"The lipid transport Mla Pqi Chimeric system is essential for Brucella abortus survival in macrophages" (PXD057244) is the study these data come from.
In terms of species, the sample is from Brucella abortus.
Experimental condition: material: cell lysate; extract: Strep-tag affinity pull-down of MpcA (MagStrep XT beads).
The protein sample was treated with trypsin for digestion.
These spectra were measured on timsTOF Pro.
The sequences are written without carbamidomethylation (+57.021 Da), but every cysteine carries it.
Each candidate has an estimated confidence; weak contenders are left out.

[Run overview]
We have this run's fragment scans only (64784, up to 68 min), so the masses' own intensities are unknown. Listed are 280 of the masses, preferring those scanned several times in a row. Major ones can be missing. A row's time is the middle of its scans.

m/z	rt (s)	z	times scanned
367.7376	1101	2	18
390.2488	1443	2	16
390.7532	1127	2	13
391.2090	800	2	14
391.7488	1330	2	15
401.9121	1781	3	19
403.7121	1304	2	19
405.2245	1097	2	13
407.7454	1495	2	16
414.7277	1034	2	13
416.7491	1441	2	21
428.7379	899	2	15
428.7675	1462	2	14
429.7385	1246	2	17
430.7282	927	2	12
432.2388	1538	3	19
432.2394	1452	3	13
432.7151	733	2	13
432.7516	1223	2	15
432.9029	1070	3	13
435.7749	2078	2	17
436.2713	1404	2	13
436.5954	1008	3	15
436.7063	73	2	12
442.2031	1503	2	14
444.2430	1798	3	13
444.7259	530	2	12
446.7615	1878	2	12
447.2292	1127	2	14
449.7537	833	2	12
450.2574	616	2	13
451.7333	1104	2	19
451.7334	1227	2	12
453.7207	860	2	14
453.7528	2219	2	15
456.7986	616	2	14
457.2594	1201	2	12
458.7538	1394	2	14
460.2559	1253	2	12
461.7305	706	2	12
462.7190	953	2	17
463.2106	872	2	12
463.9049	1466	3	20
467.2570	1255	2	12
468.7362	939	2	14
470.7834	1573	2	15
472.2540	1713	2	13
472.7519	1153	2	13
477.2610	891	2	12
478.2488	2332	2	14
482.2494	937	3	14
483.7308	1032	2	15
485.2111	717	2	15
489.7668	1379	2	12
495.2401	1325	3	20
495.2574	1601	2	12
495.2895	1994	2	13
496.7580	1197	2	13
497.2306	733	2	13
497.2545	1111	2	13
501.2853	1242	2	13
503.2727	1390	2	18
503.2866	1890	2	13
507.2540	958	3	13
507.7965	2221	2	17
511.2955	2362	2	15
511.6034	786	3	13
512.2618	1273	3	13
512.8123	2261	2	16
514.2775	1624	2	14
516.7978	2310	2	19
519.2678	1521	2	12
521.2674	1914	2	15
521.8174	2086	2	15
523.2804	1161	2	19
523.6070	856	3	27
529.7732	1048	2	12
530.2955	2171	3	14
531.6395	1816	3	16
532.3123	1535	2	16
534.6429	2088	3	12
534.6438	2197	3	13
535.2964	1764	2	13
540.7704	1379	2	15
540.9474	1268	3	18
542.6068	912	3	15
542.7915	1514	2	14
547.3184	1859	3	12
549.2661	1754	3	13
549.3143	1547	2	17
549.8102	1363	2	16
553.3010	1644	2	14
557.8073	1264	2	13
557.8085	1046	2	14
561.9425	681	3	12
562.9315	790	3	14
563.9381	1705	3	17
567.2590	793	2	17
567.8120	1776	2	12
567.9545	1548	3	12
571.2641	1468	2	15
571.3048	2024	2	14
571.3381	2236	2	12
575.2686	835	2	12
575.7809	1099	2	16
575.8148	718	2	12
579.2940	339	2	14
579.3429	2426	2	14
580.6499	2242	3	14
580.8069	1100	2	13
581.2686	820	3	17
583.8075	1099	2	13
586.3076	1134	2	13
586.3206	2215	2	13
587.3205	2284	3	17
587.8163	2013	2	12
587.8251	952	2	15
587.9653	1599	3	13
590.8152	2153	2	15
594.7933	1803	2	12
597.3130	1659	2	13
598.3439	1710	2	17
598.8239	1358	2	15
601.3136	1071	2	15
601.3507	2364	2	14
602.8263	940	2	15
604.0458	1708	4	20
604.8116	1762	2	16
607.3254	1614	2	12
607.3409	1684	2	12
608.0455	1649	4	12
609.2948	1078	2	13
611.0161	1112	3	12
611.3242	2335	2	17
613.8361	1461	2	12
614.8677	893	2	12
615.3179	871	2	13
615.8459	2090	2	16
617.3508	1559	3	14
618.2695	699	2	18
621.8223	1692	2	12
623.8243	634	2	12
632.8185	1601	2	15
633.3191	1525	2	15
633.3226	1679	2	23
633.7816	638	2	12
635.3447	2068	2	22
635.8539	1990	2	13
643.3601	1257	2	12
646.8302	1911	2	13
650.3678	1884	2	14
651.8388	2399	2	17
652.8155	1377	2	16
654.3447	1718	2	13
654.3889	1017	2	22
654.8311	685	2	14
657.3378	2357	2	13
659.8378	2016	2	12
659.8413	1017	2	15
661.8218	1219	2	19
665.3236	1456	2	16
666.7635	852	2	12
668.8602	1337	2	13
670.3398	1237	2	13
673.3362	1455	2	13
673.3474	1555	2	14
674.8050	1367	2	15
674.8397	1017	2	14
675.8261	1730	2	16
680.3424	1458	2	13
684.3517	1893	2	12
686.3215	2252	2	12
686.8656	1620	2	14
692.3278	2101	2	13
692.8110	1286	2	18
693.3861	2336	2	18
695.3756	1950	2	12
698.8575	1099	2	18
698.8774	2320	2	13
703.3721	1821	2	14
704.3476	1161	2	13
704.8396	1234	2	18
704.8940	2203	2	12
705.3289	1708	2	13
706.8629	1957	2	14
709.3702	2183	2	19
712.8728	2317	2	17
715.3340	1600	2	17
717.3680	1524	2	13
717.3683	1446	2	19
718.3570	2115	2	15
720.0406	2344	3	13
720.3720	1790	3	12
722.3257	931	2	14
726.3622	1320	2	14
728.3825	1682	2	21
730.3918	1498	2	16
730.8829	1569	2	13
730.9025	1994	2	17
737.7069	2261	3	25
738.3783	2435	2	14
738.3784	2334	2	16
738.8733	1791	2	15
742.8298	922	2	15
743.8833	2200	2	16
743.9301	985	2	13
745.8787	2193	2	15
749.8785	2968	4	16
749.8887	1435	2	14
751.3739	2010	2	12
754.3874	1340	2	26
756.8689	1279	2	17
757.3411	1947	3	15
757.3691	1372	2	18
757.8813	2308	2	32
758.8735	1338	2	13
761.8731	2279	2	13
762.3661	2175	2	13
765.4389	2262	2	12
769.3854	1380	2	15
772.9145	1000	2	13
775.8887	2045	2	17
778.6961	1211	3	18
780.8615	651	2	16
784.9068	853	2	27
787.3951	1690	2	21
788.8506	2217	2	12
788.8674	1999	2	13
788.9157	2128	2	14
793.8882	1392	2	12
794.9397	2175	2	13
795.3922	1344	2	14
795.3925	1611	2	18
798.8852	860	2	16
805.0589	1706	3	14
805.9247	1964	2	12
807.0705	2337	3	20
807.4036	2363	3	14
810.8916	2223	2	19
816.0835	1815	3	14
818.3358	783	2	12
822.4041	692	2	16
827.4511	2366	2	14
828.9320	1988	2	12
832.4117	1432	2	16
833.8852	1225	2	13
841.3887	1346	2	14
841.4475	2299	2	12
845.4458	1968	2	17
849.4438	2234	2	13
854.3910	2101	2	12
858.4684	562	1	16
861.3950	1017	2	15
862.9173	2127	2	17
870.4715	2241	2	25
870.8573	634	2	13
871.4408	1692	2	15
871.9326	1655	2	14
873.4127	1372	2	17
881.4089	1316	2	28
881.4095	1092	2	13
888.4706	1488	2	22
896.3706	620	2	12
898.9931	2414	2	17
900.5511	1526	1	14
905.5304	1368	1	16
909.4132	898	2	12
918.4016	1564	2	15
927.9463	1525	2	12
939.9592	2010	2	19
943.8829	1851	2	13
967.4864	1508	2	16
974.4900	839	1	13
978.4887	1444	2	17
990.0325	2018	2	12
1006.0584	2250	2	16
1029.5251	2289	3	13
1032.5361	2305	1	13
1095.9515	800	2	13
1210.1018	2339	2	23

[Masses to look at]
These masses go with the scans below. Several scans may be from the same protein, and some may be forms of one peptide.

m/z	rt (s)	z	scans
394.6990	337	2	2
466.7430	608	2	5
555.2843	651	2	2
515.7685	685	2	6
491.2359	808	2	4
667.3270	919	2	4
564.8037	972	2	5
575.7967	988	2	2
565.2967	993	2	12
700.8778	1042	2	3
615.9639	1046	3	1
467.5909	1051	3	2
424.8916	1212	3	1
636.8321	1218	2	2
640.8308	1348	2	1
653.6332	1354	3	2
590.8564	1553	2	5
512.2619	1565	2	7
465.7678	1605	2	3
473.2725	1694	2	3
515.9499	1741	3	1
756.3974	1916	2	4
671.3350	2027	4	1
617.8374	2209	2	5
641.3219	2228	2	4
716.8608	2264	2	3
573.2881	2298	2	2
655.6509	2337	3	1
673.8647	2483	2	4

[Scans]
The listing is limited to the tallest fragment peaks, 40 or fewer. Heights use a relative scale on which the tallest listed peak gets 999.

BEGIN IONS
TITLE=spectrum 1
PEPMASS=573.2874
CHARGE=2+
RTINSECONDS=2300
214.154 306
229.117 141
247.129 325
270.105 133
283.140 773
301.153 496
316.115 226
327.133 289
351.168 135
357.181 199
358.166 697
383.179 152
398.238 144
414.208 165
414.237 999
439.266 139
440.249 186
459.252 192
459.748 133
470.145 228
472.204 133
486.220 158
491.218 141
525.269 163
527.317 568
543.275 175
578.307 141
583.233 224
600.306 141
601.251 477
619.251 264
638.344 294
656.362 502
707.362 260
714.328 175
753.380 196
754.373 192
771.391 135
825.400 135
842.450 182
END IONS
Leading candidate: ATQILEDAGDL (99%)
Protein: Sugar ABC transporter, periplasmic sugar-binding protein (BruAb1_0230, Q57FE7)
Assigned peaks:
m/z 247.13: y2+ +DL
m/z 619.25: y6+
m/z 301.15: b3+ +ATQ
m/z 414.24: b4+ +I
m/z 527.32: b5+ +L
m/z 656.36: b6+ +E
m/z 771.39: b7+ +D
m/z 229.12: y2-H2O+
m/z 357.18: y4-H2O+
m/z 472.20: y5-H2O+
m/z 601.25: y6-H2O+
m/z 714.33: y7-H2O+
m/z 283.14: b3-H2O+
m/z 638.34: b6-H2O+
m/z 753.38: b7-H2O+
m/z 754.37: b7-NH3+
m/z 825.40: b8-NH3+
m/z 316.12: int(EDA)

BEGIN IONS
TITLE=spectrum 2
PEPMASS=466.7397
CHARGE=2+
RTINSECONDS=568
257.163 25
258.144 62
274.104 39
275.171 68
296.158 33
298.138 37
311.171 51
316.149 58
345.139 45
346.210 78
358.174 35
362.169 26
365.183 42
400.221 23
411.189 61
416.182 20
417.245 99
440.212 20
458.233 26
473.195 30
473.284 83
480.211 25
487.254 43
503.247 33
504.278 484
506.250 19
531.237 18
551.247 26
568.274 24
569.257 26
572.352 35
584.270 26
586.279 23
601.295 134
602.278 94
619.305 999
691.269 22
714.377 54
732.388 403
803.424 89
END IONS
Leading candidate: EALDSAAQK (99%)
Protein: Sugar ABC transporter, periplasmic sugar-binding protein (BruAb1_0230, Q57FE7)
Assigned peaks:
m/z 275.17: y2+ +QK
m/z 346.21: y3+ +A
m/z 417.25: y4+ +A
m/z 504.28: y5+ +S
m/z 619.31: y6+ +D
m/z 732.39: y7+ +L
m/z 803.42: y8+ +A
m/z 257.16: y2-H2O+
m/z 258.14: y2-NH3+
m/z 400.22: y4-NH3+
m/z 487.25: y5-NH3+
m/z 601.30: y6-H2O+
m/z 602.28: y6-NH3+
m/z 714.38: y7-H2O+
m/z 296.16: b3-H2O+
m/z 411.19: b4-H2O+
m/z 569.26: b6-H2O+
m/z 274.10: int(DSA)
m/z 298.14: int(LDS-H2O)
m/z 316.15: int(LDS)
m/z 345.14: int(DSAA)
m/z 358.17: int(SAAQ)

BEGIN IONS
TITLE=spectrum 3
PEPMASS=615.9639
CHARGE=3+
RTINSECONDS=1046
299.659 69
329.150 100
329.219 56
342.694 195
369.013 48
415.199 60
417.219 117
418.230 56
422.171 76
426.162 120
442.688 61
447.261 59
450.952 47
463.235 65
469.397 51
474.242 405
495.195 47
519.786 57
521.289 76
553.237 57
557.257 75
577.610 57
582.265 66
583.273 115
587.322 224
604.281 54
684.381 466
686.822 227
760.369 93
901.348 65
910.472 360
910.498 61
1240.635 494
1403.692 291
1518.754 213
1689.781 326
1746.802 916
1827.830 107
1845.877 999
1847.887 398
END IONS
Leading candidate: unidentified

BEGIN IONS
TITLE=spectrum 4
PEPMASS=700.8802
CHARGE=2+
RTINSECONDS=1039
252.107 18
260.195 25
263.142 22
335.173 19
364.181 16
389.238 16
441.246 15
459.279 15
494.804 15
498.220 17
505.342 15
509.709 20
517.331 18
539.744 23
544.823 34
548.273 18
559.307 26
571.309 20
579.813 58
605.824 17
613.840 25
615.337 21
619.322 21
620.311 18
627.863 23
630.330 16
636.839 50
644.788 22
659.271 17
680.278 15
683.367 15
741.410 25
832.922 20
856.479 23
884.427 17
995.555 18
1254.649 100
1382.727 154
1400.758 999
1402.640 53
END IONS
Leading candidate: KNHFELDKEIK (99%)
Protein: Sugar ABC transporter, periplasmic sugar-binding protein (BruAb1_0230, Q57FE7)
Assigned peaks:
m/z 260.20: y2+ +IK
m/z 389.24: y3+ +E
m/z 517.33: y4+ +K
m/z 579.81: y9++
m/z 636.84: y10++ +N
m/z 884.43: b7+
m/z 1254.65: b10+ +KEI
m/z 615.34: y5-NH3+
m/z 856.48: y7-H2O+
m/z 571.31: y9-NH3++
m/z 619.32: b10-NH3++
m/z 1400.76: prec+

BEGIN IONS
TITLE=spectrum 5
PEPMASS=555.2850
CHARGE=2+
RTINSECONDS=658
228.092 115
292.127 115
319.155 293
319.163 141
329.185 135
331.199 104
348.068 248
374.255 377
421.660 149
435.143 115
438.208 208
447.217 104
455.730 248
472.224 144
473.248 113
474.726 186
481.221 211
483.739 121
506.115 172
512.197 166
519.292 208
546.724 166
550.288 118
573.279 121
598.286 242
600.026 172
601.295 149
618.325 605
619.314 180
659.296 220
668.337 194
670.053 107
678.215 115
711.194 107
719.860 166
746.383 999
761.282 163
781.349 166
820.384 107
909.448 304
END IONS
Leading candidate: SLYQDEARK (95%)
Protein: Sugar ABC transporter, periplasmic sugar-binding protein (BruAb1_0230, Q57FE7)
Assigned peaks:
m/z 374.26: y3+ +ARK
m/z 618.33: y5+ +DE
m/z 746.38: y6+ +Q
m/z 909.45: y7+ +Y
m/z 601.30: y5-NH3+

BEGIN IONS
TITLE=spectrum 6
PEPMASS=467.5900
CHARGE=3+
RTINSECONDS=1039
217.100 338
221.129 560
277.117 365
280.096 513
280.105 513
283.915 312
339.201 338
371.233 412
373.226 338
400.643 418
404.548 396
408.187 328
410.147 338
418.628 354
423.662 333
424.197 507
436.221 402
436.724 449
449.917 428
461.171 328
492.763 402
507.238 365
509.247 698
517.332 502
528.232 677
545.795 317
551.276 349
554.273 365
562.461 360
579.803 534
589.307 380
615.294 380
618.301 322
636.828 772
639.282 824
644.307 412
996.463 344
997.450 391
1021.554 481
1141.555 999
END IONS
The same neutral mass as scan 4, at another charge and at about the same time. Recurring here: that scan's y4+, y9++ and y10++.
Leading candidate: KNHFELDKEIK (99%)
Protein: Sugar ABC transporter, periplasmic sugar-binding protein (BruAb1_0230, Q57FE7)
Assigned peaks:
m/z 517.33: y4+
m/z 373.23: y6++ +LD
m/z 1021.55: y8+ +FE
m/z 579.80: y9++ +H
m/z 636.83: y10++ +N
m/z 1141.56: b9+
m/z 371.23: y3-H2O+
m/z 639.28: b5-NH3+

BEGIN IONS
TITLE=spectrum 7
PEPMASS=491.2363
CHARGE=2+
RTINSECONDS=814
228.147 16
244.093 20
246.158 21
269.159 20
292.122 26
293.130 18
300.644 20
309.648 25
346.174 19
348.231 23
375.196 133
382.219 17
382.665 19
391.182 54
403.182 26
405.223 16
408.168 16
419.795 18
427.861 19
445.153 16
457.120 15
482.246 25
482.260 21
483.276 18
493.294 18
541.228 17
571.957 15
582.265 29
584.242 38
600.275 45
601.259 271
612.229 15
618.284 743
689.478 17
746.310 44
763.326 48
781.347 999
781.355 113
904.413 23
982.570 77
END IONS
Relative to scan 5, the neutral mass is about 128.10 Da lighter. Shifted by that mass: that scan's y3+ to 246.16 (y2+ here), y6+ to 618.28 (y5+ here), y7+ to 781.35 (y6+ here).
Leading candidate: SLYQDEAR (99%)
Protein: Sugar ABC transporter, periplasmic sugar-binding protein (BruAb1_0230, Q57FE7)
Assigned peaks:
m/z 246.16: y2+ +AR
m/z 375.20: y3+ +E
m/z 618.28: y5+ +QD
m/z 309.65: y5++
m/z 781.35: y6+ +Y
m/z 391.18: y6++
m/z 228.15: y2-H2O+
m/z 600.28: y5-H2O+
m/z 601.26: y5-NH3+
m/z 300.64: y5-H2O++
m/z 763.33: y6-H2O+
m/z 382.67: y6-NH3++
m/z 346.17: b3-H2O+
m/z 244.09: int(QD)

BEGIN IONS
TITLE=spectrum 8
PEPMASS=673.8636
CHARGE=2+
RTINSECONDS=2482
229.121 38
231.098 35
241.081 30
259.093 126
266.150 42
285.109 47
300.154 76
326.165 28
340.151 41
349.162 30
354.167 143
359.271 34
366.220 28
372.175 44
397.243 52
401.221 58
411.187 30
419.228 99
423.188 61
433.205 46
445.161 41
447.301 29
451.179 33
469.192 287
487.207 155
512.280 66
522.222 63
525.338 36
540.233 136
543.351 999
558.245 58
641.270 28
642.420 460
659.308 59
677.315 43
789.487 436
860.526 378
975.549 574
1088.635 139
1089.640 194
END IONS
Leading candidate: EEIDAFVPSVIK (99%)
Protein: Sugar ABC transporter, periplasmic sugar-binding protein (BruAb1_0230, Q57FE7)
Assigned peaks:
m/z 359.27: y3+ +VIK
m/z 543.35: y5+ +PS
m/z 642.42: y6+ +V
m/z 789.49: y7+ +F
m/z 860.53: y8+ +A
m/z 975.55: y9+ +D
m/z 1088.64: y10+ +I
m/z 259.09: b2+ +EE
m/z 372.18: b3+ +I
m/z 487.21: b4+ +D
m/z 558.25: b5+ +A
m/z 525.34: y5-H2O+
m/z 241.08: b2-H2O+
m/z 354.17: b3-H2O+
m/z 469.19: b4-H2O+
m/z 540.23: b5-H2O+
m/z 231.10: a2+
m/z 229.12: int(ID)
m/z 300.15: int(IDA)
m/z 397.24: int(PSVI)

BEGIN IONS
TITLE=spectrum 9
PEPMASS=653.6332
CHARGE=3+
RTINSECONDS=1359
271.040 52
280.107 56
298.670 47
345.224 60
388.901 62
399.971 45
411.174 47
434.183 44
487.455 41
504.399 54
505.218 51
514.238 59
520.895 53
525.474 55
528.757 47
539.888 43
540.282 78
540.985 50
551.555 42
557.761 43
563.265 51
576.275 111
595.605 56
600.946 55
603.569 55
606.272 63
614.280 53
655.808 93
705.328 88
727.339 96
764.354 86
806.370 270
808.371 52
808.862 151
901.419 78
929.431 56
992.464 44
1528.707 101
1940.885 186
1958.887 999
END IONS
Leading candidate: TGWSGHHGFSVTEACPTK (90%)
Protein: Sugar ABC transporter, periplasmic sugar-binding protein (BruAb1_0230, Q57FE7)
Assigned peaks:
m/z 576.28: y5+
m/z 705.33: y6+ +E
m/z 806.37: y7+ +T
m/z 992.46: y9+ +SV
m/z 764.35: y14++
m/z 600.95: y16+++ +WS
m/z 929.43: y17++ +G
m/z 727.34: y13-NH3++
m/z 1958.89: prec+

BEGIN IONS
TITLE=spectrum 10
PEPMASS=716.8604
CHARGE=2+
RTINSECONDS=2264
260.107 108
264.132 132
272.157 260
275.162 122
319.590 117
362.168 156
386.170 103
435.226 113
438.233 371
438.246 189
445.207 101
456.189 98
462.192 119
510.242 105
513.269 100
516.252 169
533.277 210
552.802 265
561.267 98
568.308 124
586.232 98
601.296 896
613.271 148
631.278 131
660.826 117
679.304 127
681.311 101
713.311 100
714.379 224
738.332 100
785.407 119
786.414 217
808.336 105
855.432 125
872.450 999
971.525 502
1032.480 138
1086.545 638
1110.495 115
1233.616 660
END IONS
Leading candidate: AQFDVSALYYQK (99%)
Protein: Sugar ABC transporter, periplasmic sugar-binding protein (BruAb1_0230, Q57FE7)
Assigned peaks:
m/z 438.23: y3+ +YQK
m/z 601.30: y4+ +Y
m/z 714.38: y5+ +L
m/z 785.41: y6+ +A
m/z 872.45: y7+ +S
m/z 971.53: y8+ +V
m/z 1086.55: y9+ +D
m/z 1233.62: y10+ +F
m/z 462.19: b4+
m/z 561.27: b5+ +V
m/z 855.43: y7-NH3+
m/z 631.28: b6-NH3+
m/z 272.16: int(SAL)
m/z 362.17: int(FDV)
m/z 435.23: int(SALY)

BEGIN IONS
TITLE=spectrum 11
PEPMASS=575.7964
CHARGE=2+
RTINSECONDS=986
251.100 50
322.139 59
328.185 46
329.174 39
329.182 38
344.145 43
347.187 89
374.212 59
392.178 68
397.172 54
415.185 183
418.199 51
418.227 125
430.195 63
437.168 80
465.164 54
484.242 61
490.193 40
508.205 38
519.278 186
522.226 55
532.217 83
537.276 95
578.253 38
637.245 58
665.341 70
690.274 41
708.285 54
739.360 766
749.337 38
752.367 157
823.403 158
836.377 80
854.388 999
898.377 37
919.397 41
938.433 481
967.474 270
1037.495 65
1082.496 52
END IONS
Leading candidate: LVDASQYQAR (99%)
Protein: ABC transporter, periplasmic substrate-binding protein, hypothetical (BruAb1_0009, Q57G02)
Assigned peaks:
m/z 374.21: y3+ +QAR
m/z 537.28: y4+ +Y
m/z 665.34: y5+ +Q
m/z 752.37: y6+ +S
m/z 823.40: y7+ +A
m/z 938.43: y8+ +D
m/z 1037.50: y9+ +V
m/z 328.19: b3+ +LVD

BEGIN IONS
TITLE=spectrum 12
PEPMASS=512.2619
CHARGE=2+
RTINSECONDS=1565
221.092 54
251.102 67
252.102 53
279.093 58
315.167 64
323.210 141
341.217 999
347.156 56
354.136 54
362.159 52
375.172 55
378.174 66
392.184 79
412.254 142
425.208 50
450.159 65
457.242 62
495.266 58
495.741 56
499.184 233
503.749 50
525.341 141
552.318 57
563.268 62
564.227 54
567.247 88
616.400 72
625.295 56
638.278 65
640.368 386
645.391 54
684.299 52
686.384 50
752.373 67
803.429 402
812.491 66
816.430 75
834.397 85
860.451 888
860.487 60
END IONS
Leading candidate: YGYDLAPPK (99%)
Protein: Sugar ABC transporter, periplasmic sugar-binding protein (BruAb1_0230, Q57FE7)
Assigned peaks:
m/z 341.22: y3+ +PPK
m/z 412.25: y4+ +A
m/z 525.34: y5+ +L
m/z 640.37: y6+ +D
m/z 803.43: y7+ +Y
m/z 860.45: y8+ +G
m/z 221.09: b2+ +YG
m/z 499.18: b4+ +YD
m/z 323.21: y3-H2O+
m/z 503.75: prec-NH3++
m/z 392.18: int(YDL)

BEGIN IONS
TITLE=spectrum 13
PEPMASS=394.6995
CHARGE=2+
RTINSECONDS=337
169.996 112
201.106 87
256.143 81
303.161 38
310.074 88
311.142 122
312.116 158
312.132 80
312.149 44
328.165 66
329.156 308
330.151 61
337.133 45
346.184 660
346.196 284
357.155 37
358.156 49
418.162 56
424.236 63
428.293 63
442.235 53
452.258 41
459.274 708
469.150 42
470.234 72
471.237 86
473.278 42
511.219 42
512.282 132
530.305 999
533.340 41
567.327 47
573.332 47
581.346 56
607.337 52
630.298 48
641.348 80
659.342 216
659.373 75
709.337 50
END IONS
Leading candidate: EEAINGR (99%)
Protein: Sugar ABC transporter, periplasmic sugar-binding protein (BruAb1_0230, Q57FE7)
Assigned peaks:
m/z 346.18: y3+ +NGR
m/z 459.27: y4+ +I
m/z 530.31: y5+ +A
m/z 659.34: y6+ +E
m/z 329.16: y3-NH3+
m/z 442.24: y4-NH3+
m/z 641.35: y6-H2O+
m/z 312.12: b3-H2O+

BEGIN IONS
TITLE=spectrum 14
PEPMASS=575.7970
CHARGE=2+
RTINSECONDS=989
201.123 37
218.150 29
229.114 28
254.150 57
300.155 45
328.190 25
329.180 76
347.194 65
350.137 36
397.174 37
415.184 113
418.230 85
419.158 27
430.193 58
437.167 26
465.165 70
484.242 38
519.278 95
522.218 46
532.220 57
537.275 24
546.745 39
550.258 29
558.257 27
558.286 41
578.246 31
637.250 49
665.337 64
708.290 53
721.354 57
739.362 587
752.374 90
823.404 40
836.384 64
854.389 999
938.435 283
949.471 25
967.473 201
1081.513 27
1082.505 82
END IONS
Same precursor as scan 11 and at about the same time. Shared peaks include that scan's b3+, y4+, y5+, y6+, y7+ and y8+.
Leading candidate: LVDASQYQAR (90%)
Protein: ABC transporter, periplasmic substrate-binding protein, hypothetical (BruAb1_0009, Q57G02)
Assigned peaks:
m/z 537.28: y4+
m/z 665.34: y5+ +Q
m/z 752.37: y6+ +S
m/z 823.40: y7+ +A
m/z 938.44: y8+ +D
m/z 328.19: b3+ +LVD

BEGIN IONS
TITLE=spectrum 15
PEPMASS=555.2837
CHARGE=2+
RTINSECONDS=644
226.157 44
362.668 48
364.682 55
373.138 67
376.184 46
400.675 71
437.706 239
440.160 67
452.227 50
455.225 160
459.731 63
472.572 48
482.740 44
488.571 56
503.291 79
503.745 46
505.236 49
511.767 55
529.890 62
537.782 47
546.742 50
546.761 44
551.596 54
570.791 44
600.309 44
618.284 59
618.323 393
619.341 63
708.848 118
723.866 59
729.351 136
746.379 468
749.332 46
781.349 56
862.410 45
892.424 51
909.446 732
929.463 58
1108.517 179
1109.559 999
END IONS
The same precursor as scan 5 and at about the same time. The peaks in common include scan 5's y5+, y6+ and y7+.
Leading candidate: SLYQDEARK (99%)
Protein: Sugar ABC transporter, periplasmic sugar-binding protein (BruAb1_0230, Q57FE7)
Assigned peaks:
m/z 503.29: y4+
m/z 618.32: y5+ +D
m/z 746.38: y6+ +Q
m/z 909.45: y7+ +Y
m/z 455.23: y7++
m/z 511.77: y8++ +L
m/z 600.31: y5-H2O+
m/z 729.35: y6-NH3+
m/z 364.68: y6-H2O++
m/z 892.42: y7-NH3+
m/z 1109.56: prec+
m/z 373.14: int(QDE)

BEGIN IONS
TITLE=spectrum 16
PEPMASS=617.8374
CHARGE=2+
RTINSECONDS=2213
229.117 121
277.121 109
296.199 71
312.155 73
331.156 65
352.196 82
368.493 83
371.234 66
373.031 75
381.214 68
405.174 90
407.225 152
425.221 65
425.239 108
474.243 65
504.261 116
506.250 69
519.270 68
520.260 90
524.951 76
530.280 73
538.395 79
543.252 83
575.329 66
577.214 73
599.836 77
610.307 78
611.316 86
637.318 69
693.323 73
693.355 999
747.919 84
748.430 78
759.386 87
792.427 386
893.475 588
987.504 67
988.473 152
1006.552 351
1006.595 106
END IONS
Leading candidate: EVLTVFQEAAK (90%)
Protein: Sugar ABC transporter, periplasmic sugar-binding protein (BruAb1_0230, Q57FE7)
Assigned peaks:
m/z 693.36: y6+
m/z 792.43: y7+ +V
m/z 893.48: y8+ +T
m/z 1006.55: y9+ +L
m/z 229.12: b2+ +EV
m/z 425.24: b4-H2O+
m/z 405.17: int(FQE)

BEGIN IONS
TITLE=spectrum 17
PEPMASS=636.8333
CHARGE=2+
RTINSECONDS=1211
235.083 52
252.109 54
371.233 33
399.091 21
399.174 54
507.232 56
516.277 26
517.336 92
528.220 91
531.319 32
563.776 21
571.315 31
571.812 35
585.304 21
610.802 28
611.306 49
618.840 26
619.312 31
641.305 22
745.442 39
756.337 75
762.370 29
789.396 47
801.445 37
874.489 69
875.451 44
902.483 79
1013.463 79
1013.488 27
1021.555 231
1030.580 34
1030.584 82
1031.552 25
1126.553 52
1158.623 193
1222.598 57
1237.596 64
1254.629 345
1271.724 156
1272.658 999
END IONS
Relative to scan 4, the neutral mass is about 128.09 Da lighter. Shared peaks include that scan's y4+. Moved by the same mass: scan 4's b7+ to 756.34 (b6+ here), b10+ to 1126.55 (b9+ here).
Leading candidate: NHFELDKEIK (99%)
Protein: Sugar ABC transporter, periplasmic sugar-binding protein (BruAb1_0230, Q57FE7)
Assigned peaks:
m/z 517.34: y4+
m/z 745.44: y6+ +LD
m/z 874.49: y7+ +E
m/z 1021.56: y8+ +F
m/z 1158.62: y9+ +H
m/z 252.11: b2+ +NH
m/z 399.17: b3+ +F
m/z 528.22: b4+ +E
m/z 641.31: b5+ +L
m/z 756.34: b6+ +D
m/z 1013.46: b8+ +KE
m/z 507.23: b8++
m/z 1126.55: b9+ +I
m/z 563.78: b9++
m/z 371.23: y3-H2O+
m/z 235.08: b2-NH3+
m/z 1272.66: prec+

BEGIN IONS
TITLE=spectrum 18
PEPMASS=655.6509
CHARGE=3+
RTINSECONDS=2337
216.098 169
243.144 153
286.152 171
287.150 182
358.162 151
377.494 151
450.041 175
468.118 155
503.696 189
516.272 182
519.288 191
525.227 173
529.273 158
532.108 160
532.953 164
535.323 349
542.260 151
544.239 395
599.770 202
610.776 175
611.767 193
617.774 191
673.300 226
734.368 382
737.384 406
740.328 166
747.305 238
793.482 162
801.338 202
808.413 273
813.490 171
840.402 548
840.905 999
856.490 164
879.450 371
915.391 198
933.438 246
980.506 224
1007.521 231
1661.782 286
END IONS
Leading candidate: VWEWDIEQAASDPYKK (90%)
Protein: Sugar ABC transporter, periplasmic sugar-binding protein (BruAb1_0230, Q57FE7)
Assigned peaks:
m/z 535.32: y4+
m/z 737.38: y6+ +SD
m/z 808.41: y7+ +A
m/z 879.45: y8+ +A
m/z 1007.52: y9+ +Q
m/z 840.40: y14++
m/z 933.44: y15++ +W
m/z 286.15: b2+ +VW
m/z 1661.78: y14-H2O+
m/z 358.16: int(DIE)
m/z 544.24: int(EWDI)
m/z 840.91: y14++ M+1

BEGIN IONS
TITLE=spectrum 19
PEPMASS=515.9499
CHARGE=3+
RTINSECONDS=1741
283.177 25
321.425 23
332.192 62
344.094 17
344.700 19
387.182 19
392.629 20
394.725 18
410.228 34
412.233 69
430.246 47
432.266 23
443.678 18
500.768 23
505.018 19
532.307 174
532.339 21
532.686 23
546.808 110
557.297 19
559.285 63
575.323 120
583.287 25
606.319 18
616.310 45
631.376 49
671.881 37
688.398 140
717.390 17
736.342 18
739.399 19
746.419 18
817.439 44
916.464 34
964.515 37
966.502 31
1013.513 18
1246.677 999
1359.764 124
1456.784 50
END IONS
Leading candidate: ADLPGKFEGVTVNAK (99%)
Protein: Sugar ABC transporter, periplasmic sugar-binding protein (BruAb1_0230, Q57FE7)
Assigned peaks:
m/z 332.19: y3+ +NAK
m/z 532.31: y5+ +TV
m/z 631.38: y6+ +V
m/z 688.40: y7+ +G
m/z 344.70: y7++
m/z 817.44: y8+ +E
m/z 964.52: y9+ +F
m/z 546.81: y10++ +K
m/z 575.32: y11++ +G
m/z 1246.68: y12+ +P
m/z 1359.76: y13+ +L
m/z 671.88: y13-NH3++
m/z 1456.78: y14-H2O+
m/z 283.18: int(PGK)
m/z 430.25: int(PGKF)
m/z 559.29: int(PGKFE)
m/z 616.31: int(PGKFEG)

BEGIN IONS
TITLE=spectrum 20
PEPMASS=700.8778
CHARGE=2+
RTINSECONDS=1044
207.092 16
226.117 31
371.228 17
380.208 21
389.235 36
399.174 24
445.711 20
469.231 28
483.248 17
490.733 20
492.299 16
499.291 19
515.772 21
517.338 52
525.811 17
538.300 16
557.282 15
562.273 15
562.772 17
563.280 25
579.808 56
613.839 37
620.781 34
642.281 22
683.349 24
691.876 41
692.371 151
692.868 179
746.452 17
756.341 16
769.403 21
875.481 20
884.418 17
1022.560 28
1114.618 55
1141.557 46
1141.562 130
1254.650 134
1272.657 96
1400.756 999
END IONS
The same precursor as scan 4 and at about the same time. Shared peaks include scan 4's b7+, b10+, y3+, y4+ and y9++.
Leading candidate: KNHFELDKEIK (99%)
Protein: Sugar ABC transporter, periplasmic sugar-binding protein (BruAb1_0230, Q57FE7)
Assigned peaks:
m/z 389.24: y3+ +EIK
m/z 517.34: y4+ +K
m/z 579.81: y9++
m/z 1272.66: y10+ +N
m/z 380.21: b3+ +KNH
m/z 769.40: b6+ +FEL
m/z 884.42: b7+ +D
m/z 1141.56: b9+ +KE
m/z 1254.65: b10+ +I
m/z 371.23: y3-H2O+
m/z 226.12: b2-NH3+
m/z 562.27: b9-H2O++
m/z 562.77: b9-NH3++
m/z 691.88: prec-H2O++
m/z 692.37: prec-NH3++
m/z 1400.76: prec+
m/z 399.17: int(NHF)
m/z 692.87: prec-NH3++ M+1

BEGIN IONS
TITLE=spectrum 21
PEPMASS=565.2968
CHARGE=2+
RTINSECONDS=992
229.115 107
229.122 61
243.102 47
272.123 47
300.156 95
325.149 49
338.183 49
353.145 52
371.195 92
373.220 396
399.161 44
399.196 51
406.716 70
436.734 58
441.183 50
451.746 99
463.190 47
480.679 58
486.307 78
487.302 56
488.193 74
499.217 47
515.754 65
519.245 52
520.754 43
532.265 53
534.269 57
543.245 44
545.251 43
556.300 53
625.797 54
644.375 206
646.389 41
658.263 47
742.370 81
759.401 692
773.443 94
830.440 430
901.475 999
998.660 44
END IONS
Leading candidate: VEAAN(deam)GTLPTR (99%)
Protein: Sugar ABC transporter, periplasmic sugar-binding protein (BruAb1_0230, Q57FE7)
Assigned peaks:
m/z 373.22: y3+ +PTR
m/z 486.31: y4+ +L
m/z 644.38: y6+ +GT
m/z 759.40: y7+ +N(deam)
m/z 830.44: y8+ +A
m/z 901.48: y9+ +A
m/z 515.75: y10++ +E
m/z 229.12: b2+ +VE
m/z 300.16: b3+ +A
m/z 371.20: b4+ +A
m/z 543.25: b6+ +N(deam)G
m/z 742.37: y7-NH3+
m/z 406.72: y8-H2O++
m/z 556.30: prec-H2O++
m/z 272.12: int(EAA)

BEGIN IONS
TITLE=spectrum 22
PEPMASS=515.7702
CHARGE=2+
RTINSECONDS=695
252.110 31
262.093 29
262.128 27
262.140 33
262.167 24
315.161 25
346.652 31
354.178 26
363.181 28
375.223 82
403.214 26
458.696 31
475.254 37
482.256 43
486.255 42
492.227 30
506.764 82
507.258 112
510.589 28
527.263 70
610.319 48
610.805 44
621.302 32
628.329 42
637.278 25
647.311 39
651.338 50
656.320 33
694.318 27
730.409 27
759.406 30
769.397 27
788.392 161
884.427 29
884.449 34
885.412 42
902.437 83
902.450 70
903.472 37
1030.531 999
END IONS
Against scan 20, this peptide measures about 370.22 Da lighter. Recurring here: scan 20's b6+ and b7+. Moved by the same mass: scan 20's y10+ to 902.44 (y7+ here).
Leading candidate: KNHFELDK (99%)
Protein: Sugar ABC transporter, periplasmic sugar-binding protein (BruAb1_0230, Q57FE7)
Assigned peaks:
m/z 262.14: y2+ +DK
m/z 375.22: y3+ +L
m/z 651.34: y5+ +FE
m/z 788.39: y6+ +H
m/z 902.44: y7+ +N
m/z 656.32: b5+
m/z 769.40: b6+ +L
m/z 884.43: b7+ +D
m/z 486.26: y4-H2O+
m/z 885.41: y7-NH3+
m/z 363.18: b3-NH3+
m/z 506.76: prec-H2O++
m/z 507.26: prec-NH3++
m/z 1030.53: prec+
m/z 527.26: int(HFEL)

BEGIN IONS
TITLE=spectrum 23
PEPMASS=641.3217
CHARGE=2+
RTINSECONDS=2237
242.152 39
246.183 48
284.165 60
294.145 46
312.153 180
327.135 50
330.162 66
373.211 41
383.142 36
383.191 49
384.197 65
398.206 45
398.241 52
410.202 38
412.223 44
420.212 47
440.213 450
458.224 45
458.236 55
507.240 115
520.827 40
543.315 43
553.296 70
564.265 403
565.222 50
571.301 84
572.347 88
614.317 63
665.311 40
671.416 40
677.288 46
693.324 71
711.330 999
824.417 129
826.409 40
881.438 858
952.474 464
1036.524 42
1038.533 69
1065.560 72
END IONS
Leading candidate: ESLAGIFGSDSAK (99%)
Protein: ABC transporter, periplasmic substrate-binding protein, hypothetical (BruAb1_0009, Q57G02)
Assigned peaks:
m/z 420.21: y4+
m/z 507.24: y5+ +S
m/z 564.27: y6+ +G
m/z 711.33: y7+ +F
m/z 824.42: y8+ +I
m/z 881.44: y9+ +G
m/z 952.47: y10+ +A
m/z 1065.56: y11+ +L
m/z 330.16: b3+ +ESL
m/z 458.22: b5+ +AG
m/z 571.30: b6+ +I
m/z 693.32: y7-H2O+
m/z 312.15: b3-H2O+
m/z 383.19: b4-H2O+
m/z 440.21: b5-H2O+
m/z 553.30: b6-H2O+
m/z 543.32: a6+
m/z 242.15: int(LAG)

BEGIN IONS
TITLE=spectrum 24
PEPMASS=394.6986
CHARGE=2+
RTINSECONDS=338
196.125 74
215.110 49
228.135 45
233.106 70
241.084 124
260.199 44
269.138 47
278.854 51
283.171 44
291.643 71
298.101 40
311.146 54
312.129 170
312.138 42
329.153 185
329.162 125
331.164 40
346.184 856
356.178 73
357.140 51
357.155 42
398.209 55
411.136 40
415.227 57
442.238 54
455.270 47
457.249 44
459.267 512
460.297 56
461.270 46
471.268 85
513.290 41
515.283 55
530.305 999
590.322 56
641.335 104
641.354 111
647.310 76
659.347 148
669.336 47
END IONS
Same precursor as scan 13 and at about the same time. The peaks in common include scan 13's y3+, y4+, y5+ and y6+.
Leading candidate: EEAINGR (99%)
Protein: Sugar ABC transporter, periplasmic sugar-binding protein (BruAb1_0230, Q57FE7)
Assigned peaks:
m/z 346.18: y3+ +NGR
m/z 459.27: y4+ +I
m/z 530.31: y5+ +A
m/z 659.35: y6+ +E
m/z 215.11: y2-NH3+
m/z 329.15: y3-NH3+
m/z 442.24: y4-NH3+
m/z 641.34: y6-H2O+
m/z 241.08: b2-H2O+
m/z 228.14: int(IN)

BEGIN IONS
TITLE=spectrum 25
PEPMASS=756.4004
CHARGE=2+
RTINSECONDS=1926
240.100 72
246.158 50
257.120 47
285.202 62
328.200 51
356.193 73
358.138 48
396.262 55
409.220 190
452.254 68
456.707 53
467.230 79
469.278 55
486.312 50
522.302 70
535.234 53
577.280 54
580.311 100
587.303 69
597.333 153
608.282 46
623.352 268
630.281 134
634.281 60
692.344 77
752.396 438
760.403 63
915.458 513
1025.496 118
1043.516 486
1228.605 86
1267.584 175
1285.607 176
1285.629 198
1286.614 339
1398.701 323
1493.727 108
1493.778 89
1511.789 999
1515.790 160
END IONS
Leading candidate: LIGGQQYETLYAR (99%)
Protein: Sugar ABC transporter, periplasmic sugar-binding protein (BruAb1_0230, Q57FE7)
Assigned peaks:
m/z 246.16: y2+ +AR
m/z 409.22: y3+ +Y
m/z 522.30: y4+ +L
m/z 623.35: y5+ +T
m/z 752.40: y6+ +E
m/z 915.46: y7+ +Y
m/z 1043.52: y8+ +Q
m/z 1228.61: y10+ +GQ
m/z 1398.70: y12+ +IG
m/z 469.28: b5+
m/z 597.33: b6+ +Q
m/z 760.40: b7+ +Y
m/z 452.25: b5-NH3+
m/z 580.31: b6-NH3+
m/z 1511.79: prec+
m/z 356.19: int(IGGQ)

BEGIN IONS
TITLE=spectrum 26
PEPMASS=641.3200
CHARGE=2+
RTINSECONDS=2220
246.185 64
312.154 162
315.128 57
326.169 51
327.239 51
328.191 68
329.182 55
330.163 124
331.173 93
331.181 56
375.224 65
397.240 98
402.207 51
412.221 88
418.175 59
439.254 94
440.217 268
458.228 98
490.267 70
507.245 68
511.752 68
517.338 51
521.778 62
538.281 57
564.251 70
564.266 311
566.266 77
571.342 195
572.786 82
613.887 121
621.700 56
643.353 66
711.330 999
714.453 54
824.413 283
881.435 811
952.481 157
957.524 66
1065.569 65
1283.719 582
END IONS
Same precursor as scan 23 and at about the same time. The peaks in common include scan 23's b5+, y5+, y6+, y7+, y8+, y9+, y10+ and y11+.
Leading candidate: ESLAGIFGSDSAK (99%)
Protein: ABC transporter, periplasmic substrate-binding protein, hypothetical (BruAb1_0009, Q57G02)
Assigned peaks:
m/z 507.25: y5+
m/z 564.27: y6+ +G
m/z 711.33: y7+ +F
m/z 824.41: y8+ +I
m/z 881.44: y9+ +G
m/z 952.48: y10+ +A
m/z 1065.57: y11+ +L
m/z 330.16: b3+ +ESL
m/z 458.23: b5+ +AG
m/z 402.21: y4-H2O+
m/z 312.15: b3-H2O+
m/z 440.22: b5-H2O+
m/z 329.18: int(SLAG)

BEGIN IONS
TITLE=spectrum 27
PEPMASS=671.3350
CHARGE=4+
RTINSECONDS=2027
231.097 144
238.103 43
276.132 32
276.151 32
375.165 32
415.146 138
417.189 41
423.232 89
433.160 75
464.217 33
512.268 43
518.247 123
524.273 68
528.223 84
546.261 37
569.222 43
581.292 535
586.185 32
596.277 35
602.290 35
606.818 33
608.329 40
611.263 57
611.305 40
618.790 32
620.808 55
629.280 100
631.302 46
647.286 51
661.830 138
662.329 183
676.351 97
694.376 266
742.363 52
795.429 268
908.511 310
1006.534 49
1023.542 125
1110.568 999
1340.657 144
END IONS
Leading candidate: unidentified
Some peaks fit a peptide that may have been co-isolated: TESDLTLGTFEK (2+), giving b2+ 231.10, b4+ 433.16, y4+ 524.27, y5+ 581.29, b6+ 647.29, y6+ 694.38, y7+ 795.43, y8+ 908.51, y9+ 1023.54, y10+ 1110.57

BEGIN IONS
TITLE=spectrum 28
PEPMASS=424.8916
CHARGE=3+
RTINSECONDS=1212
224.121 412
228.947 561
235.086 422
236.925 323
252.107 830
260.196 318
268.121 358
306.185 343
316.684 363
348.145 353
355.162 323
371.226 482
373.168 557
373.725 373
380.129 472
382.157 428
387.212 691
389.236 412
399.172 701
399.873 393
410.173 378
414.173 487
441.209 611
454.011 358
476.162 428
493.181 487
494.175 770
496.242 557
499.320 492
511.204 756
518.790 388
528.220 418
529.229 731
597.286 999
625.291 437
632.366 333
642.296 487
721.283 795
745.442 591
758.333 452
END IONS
The same neutral mass as scan 17, at another charge and at about the same time. Shared peaks include that scan's b2+, b3+, b4+ and y6+.
Leading candidate: NHFELDKEIK (99%)
Protein: Sugar ABC transporter, periplasmic sugar-binding protein (BruAb1_0230, Q57FE7)
Assigned peaks:
m/z 260.20: y2+ +IK
m/z 389.24: y3+ +E
m/z 632.37: y5+ +DK
m/z 316.68: y5++
m/z 745.44: y6+ +L
m/z 252.11: b2+ +NH
m/z 399.17: b3+ +F
m/z 528.22: b4+ +E
m/z 371.23: y3-H2O+
m/z 499.32: y4-H2O+
m/z 235.09: b2-NH3+
m/z 382.16: b3-NH3+
m/z 355.16: int(DKE-H2O)
m/z 373.17: int(DKE)
m/z 414.17: int(HFE)

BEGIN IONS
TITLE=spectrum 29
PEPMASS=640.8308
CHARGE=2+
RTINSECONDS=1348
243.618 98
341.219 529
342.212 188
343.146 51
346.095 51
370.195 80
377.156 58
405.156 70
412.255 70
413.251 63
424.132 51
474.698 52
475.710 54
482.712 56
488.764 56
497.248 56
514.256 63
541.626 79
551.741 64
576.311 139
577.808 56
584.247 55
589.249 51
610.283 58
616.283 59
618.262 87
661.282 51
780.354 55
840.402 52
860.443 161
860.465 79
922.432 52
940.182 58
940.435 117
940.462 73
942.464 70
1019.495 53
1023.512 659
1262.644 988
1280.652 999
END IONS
Compared with scan 12, the neutral mass is about 257.14 Da heavier. The peaks in common include scan 12's y3+, y4+ and y8+.
Leading candidate: EKYGYDLAPPK (99%)
Protein: Sugar ABC transporter, periplasmic sugar-binding protein (BruAb1_0230, Q57FE7)
Assigned peaks:
m/z 341.22: y3+ +PPK
m/z 412.26: y4+ +A
m/z 860.44: y8+
m/z 1023.51: y9+ +Y
m/z 576.31: y10++ +K
m/z 940.44: b8+
m/z 922.43: b8-H2O+
m/z 1019.50: b9-H2O+
m/z 1280.65: prec+

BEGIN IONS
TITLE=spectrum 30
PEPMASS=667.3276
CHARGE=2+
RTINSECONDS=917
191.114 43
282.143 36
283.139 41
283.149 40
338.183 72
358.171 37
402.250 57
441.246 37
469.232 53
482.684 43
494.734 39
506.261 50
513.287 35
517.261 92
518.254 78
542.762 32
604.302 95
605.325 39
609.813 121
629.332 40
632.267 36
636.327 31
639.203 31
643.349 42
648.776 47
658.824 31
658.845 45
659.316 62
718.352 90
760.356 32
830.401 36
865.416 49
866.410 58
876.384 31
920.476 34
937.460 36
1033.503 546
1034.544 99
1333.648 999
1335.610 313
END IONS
Leading candidate: DGKPAFNSDAGVR (99%)
Protein: Sugar ABC transporter, periplasmic sugar-binding protein (BruAb1_0230, Q57FE7)
Assigned peaks:
m/z 402.25: y4+
m/z 604.30: y6+ +SD
m/z 718.35: y7+ +N
m/z 865.42: y8+ +F
m/z 1033.50: y10+ +PA
m/z 517.26: y10++
m/z 609.81: y12++ +GK
m/z 469.23: b5+
m/z 283.14: b3-H2O+
m/z 441.25: a5+
m/z 658.82: prec-NH3++
m/z 1333.65: prec+
m/z 632.27: int(PAFNSD)

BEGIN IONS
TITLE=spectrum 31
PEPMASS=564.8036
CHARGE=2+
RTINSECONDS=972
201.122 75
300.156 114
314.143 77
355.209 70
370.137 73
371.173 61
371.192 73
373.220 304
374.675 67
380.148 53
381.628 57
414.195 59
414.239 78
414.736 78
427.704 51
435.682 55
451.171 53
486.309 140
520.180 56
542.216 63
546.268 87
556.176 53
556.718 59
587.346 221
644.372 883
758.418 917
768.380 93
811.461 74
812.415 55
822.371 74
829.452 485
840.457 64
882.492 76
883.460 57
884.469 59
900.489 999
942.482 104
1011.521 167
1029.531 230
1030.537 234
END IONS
Relative to scan 21, the neutral mass is about 0.99 Da lighter. Shared peaks include scan 21's b3+, b4+, y3+, y4+ and y6+. Shifted by that mass: scan 21's y7+ to 758.42, y8+ to 829.45, y9+ to 900.49.
Leading candidate: VEAANGTLPTR (99%)
Protein: Sugar ABC transporter, periplasmic sugar-binding protein (BruAb1_0230, Q57FE7)
Assigned peaks:
m/z 373.22: y3+ +PTR
m/z 486.31: y4+ +L
m/z 587.35: y5+ +T
m/z 644.37: y6+ +G
m/z 758.42: y7+ +N
m/z 829.45: y8+ +A
m/z 900.49: y9+ +A
m/z 1029.53: y10+ +E
m/z 300.16: b3+ +VEA
m/z 371.19: b4+ +A
m/z 355.21: y3-H2O+
m/z 883.46: y9-NH3+
m/z 1011.52: y10-H2O+
m/z 201.12: a2+
m/z 314.14: int(AANG)
m/z 884.47: y9-NH3+ M+1
m/z 1030.54: y10+ M+1

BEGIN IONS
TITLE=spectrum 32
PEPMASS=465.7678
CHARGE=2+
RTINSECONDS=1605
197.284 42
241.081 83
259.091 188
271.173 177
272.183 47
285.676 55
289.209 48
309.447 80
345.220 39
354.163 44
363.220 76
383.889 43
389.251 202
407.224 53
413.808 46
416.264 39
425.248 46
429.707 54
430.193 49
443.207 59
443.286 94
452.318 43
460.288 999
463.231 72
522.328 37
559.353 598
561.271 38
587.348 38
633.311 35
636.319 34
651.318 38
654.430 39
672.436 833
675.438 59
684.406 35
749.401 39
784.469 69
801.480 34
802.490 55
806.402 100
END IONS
Leading candidate: EELVATLR (99%)
Protein: ABC transporter, periplasmic substrate-binding protein, hypothetical (BruAb1_0009, Q57G02)
Assigned peaks:
m/z 389.25: y3+ +TLR
m/z 460.29: y4+ +A
m/z 559.35: y5+ +V
m/z 672.44: y6+ +L
m/z 801.48: y7+ +E
m/z 259.09: b2+ +EE
m/z 271.17: y2-NH3+
m/z 654.43: y6-H2O+
m/z 241.08: b2-H2O+
m/z 354.16: b3-H2O+

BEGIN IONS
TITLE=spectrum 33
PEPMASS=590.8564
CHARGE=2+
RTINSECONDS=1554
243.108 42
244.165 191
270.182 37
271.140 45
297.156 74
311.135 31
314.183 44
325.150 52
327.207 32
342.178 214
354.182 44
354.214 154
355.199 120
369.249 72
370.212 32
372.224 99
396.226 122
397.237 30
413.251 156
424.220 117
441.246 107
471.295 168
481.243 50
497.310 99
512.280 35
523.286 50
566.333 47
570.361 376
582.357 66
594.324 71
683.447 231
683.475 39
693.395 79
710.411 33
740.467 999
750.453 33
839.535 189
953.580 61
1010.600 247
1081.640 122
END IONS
Leading candidate: VAGNVGIVVQPK (99%)
Protein: Sugar ABC transporter, periplasmic sugar-binding protein (BruAb1_0230, Q57FE7)
Assigned peaks:
m/z 244.17: y2+ +PK
m/z 372.22: y3+ +Q
m/z 471.30: y4+ +V
m/z 570.36: y5+ +V
m/z 683.45: y6+ +I
m/z 740.47: y7+ +G
m/z 839.54: y8+ +V
m/z 953.58: y9+ +N
m/z 1010.60: y10+ +G
m/z 1081.64: y11+ +A
m/z 342.18: b4+
m/z 441.25: b5+ +V
m/z 354.21: y3-H2O+
m/z 355.20: y3-NH3+
m/z 325.15: b4-NH3+
m/z 424.22: b5-NH3+
m/z 481.24: b6-NH3+
m/z 594.32: b7-NH3+
m/z 693.40: b8-NH3+
m/z 314.18: a4+
m/z 413.25: a5+
m/z 243.11: int(AGN)
m/z 270.18: int(VGI)
m/z 271.14: int(GNV)
m/z 369.25: int(VGIV)

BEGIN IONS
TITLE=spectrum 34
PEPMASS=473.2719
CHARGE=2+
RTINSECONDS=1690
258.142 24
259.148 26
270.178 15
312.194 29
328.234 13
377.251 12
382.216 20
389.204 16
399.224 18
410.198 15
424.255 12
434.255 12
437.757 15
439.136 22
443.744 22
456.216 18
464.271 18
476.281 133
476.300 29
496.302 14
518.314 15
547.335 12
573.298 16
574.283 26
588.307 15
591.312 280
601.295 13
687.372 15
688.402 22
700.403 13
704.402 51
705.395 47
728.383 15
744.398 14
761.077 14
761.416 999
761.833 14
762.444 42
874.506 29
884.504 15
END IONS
Leading candidate: AIGIDTSLR (99%)
Protein: ABC transporter, periplasmic substrate-binding protein, hypothetical (BruAb1_0009, Q57G02)
Assigned peaks:
m/z 476.28: y4+
m/z 591.31: y5+ +D
m/z 704.40: y6+ +I
m/z 761.42: y7+ +G
m/z 874.51: y8+ +I
m/z 437.76: y8++
m/z 573.30: y5-H2O+
m/z 574.28: y5-NH3+
m/z 687.37: y6-NH3+
m/z 744.40: y7-NH3+
m/z 464.27: prec-H2O++
m/z 399.22: int(IGID)

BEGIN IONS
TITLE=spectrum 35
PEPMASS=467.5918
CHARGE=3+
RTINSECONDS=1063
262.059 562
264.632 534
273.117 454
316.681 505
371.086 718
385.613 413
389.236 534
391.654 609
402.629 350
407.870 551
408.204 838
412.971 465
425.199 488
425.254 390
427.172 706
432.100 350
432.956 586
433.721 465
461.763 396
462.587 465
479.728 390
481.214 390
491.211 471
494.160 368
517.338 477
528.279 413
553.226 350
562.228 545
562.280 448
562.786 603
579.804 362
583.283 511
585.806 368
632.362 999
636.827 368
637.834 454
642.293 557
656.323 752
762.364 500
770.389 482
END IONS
Same precursor as scan 6 and at about the same time. Recurring here: scan 6's y4+, y9++ and y10++.
Leading candidate: KNHFELDKEIK (98%)
Protein: Sugar ABC transporter, periplasmic sugar-binding protein (BruAb1_0230, Q57FE7)
Assigned peaks:
m/z 389.24: y3+ +EIK
m/z 517.34: y4+ +K
m/z 632.36: y5+ +D
m/z 316.68: y5++
m/z 579.80: y9++
m/z 636.83: y10++ +N
m/z 656.32: b5+
m/z 562.28: b9-H2O++
m/z 562.79: b9-H2O++ M+1

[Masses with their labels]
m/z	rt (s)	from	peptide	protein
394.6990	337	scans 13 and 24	EEAINGR	Sugar ABC transporter, periplasmic sugar-binding protein (Q57FE7)
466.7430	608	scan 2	EALDSAAQK	Sugar ABC transporter, periplasmic sugar-binding protein (Q57FE7)
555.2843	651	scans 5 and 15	SLYQDEARK	Sugar ABC transporter, periplasmic sugar-binding protein (Q57FE7)
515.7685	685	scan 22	KNHFELDK	Sugar ABC transporter, periplasmic sugar-binding protein (Q57FE7)
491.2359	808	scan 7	SLYQDEAR	Sugar ABC transporter, periplasmic sugar-binding protein (Q57FE7)
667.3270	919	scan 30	DGKPAFNSDAGVR	Sugar ABC transporter, periplasmic sugar-binding protein (Q57FE7)
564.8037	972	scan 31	VEAANGTLPTR	Sugar ABC transporter, periplasmic sugar-binding protein (Q57FE7)
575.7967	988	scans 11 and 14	LVDASQYQAR	ABC transporter, periplasmic substrate-binding protein, hypothetical (Q57G02)
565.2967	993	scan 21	VEAAN(deam)GTLPTR	Sugar ABC transporter, periplasmic sugar-binding protein (Q57FE7)
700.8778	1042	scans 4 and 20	KNHFELDKEIK	Sugar ABC transporter, periplasmic sugar-binding protein (Q57FE7)
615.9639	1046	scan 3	no label	-
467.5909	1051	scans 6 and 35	KNHFELDKEIK	Sugar ABC transporter, periplasmic sugar-binding protein (Q57FE7)
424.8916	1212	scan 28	NHFELDKEIK	Sugar ABC transporter, periplasmic sugar-binding protein (Q57FE7)
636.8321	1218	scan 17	NHFELDKEIK	Sugar ABC transporter, periplasmic sugar-binding protein (Q57FE7)
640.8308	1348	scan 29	EKYGYDLAPPK	Sugar ABC transporter, periplasmic sugar-binding protein (Q57FE7)
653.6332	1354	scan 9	TGWSGHHGFSVTEACPTK	Sugar ABC transporter, periplasmic sugar-binding protein (Q57FE7)
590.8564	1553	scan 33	VAGNVGIVVQPK	Sugar ABC transporter, periplasmic sugar-binding protein (Q57FE7)
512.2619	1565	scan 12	YGYDLAPPK	Sugar ABC transporter, periplasmic sugar-binding protein (Q57FE7)
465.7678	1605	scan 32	EELVATLR	ABC transporter, periplasmic substrate-binding protein, hypothetical (Q57G02)
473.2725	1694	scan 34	AIGIDTSLR	ABC transporter, periplasmic substrate-binding protein, hypothetical (Q57G02)
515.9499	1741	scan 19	ADLPGKFEGVTVNAK	Sugar ABC transporter, periplasmic sugar-binding protein (Q57FE7)
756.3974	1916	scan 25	LIGGQQYETLYAR	Sugar ABC transporter, periplasmic sugar-binding protein (Q57FE7)
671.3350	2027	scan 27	no label	-
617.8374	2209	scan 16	EVLTVFQEAAK	Sugar ABC transporter, periplasmic sugar-binding protein (Q57FE7)
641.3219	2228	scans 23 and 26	ESLAGIFGSDSAK	ABC transporter, periplasmic substrate-binding protein, hypothetical (Q57G02)
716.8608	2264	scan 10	AQFDVSALYYQK	Sugar ABC transporter, periplasmic sugar-binding protein (Q57FE7)
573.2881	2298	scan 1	ATQILEDAGDL	Sugar ABC transporter, periplasmic sugar-binding protein (Q57FE7)
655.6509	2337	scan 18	VWEWDIEQAASDPYKK	Sugar ABC transporter, periplasmic sugar-binding protein (Q57FE7)
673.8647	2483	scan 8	EEIDAFVPSVIK	Sugar ABC transporter, periplasmic sugar-binding protein (Q57FE7)

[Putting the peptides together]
- Scans 1, 2, 4, 5, 6, 7, 8, 9, 10, 12, 13, 15, 16, 17, 18, 19, 20, 21, 22, 24, 25, 28, 29, 30, 31, 33 and 35: 20 peptides of Sugar ABC transporter, periplasmic sugar-binding protein (BruAb1_0230, Q57FE7). These scans cover residues 25-52, 70-80, 117-128, 142-162, 167-177, 204-210, 226-238, 294-305, 312-329, 347-357, 360-386 and 420-439 of its 439 residues.
- Scans 11, 14, 23, 26, 32 and 34: 4 peptides of ABC transporter, periplasmic substrate-binding protein, hypothetical (BruAb1_0009, Q57G02). These scans cover residues 477-495, 517-529 and 558-565 of its 615 residues.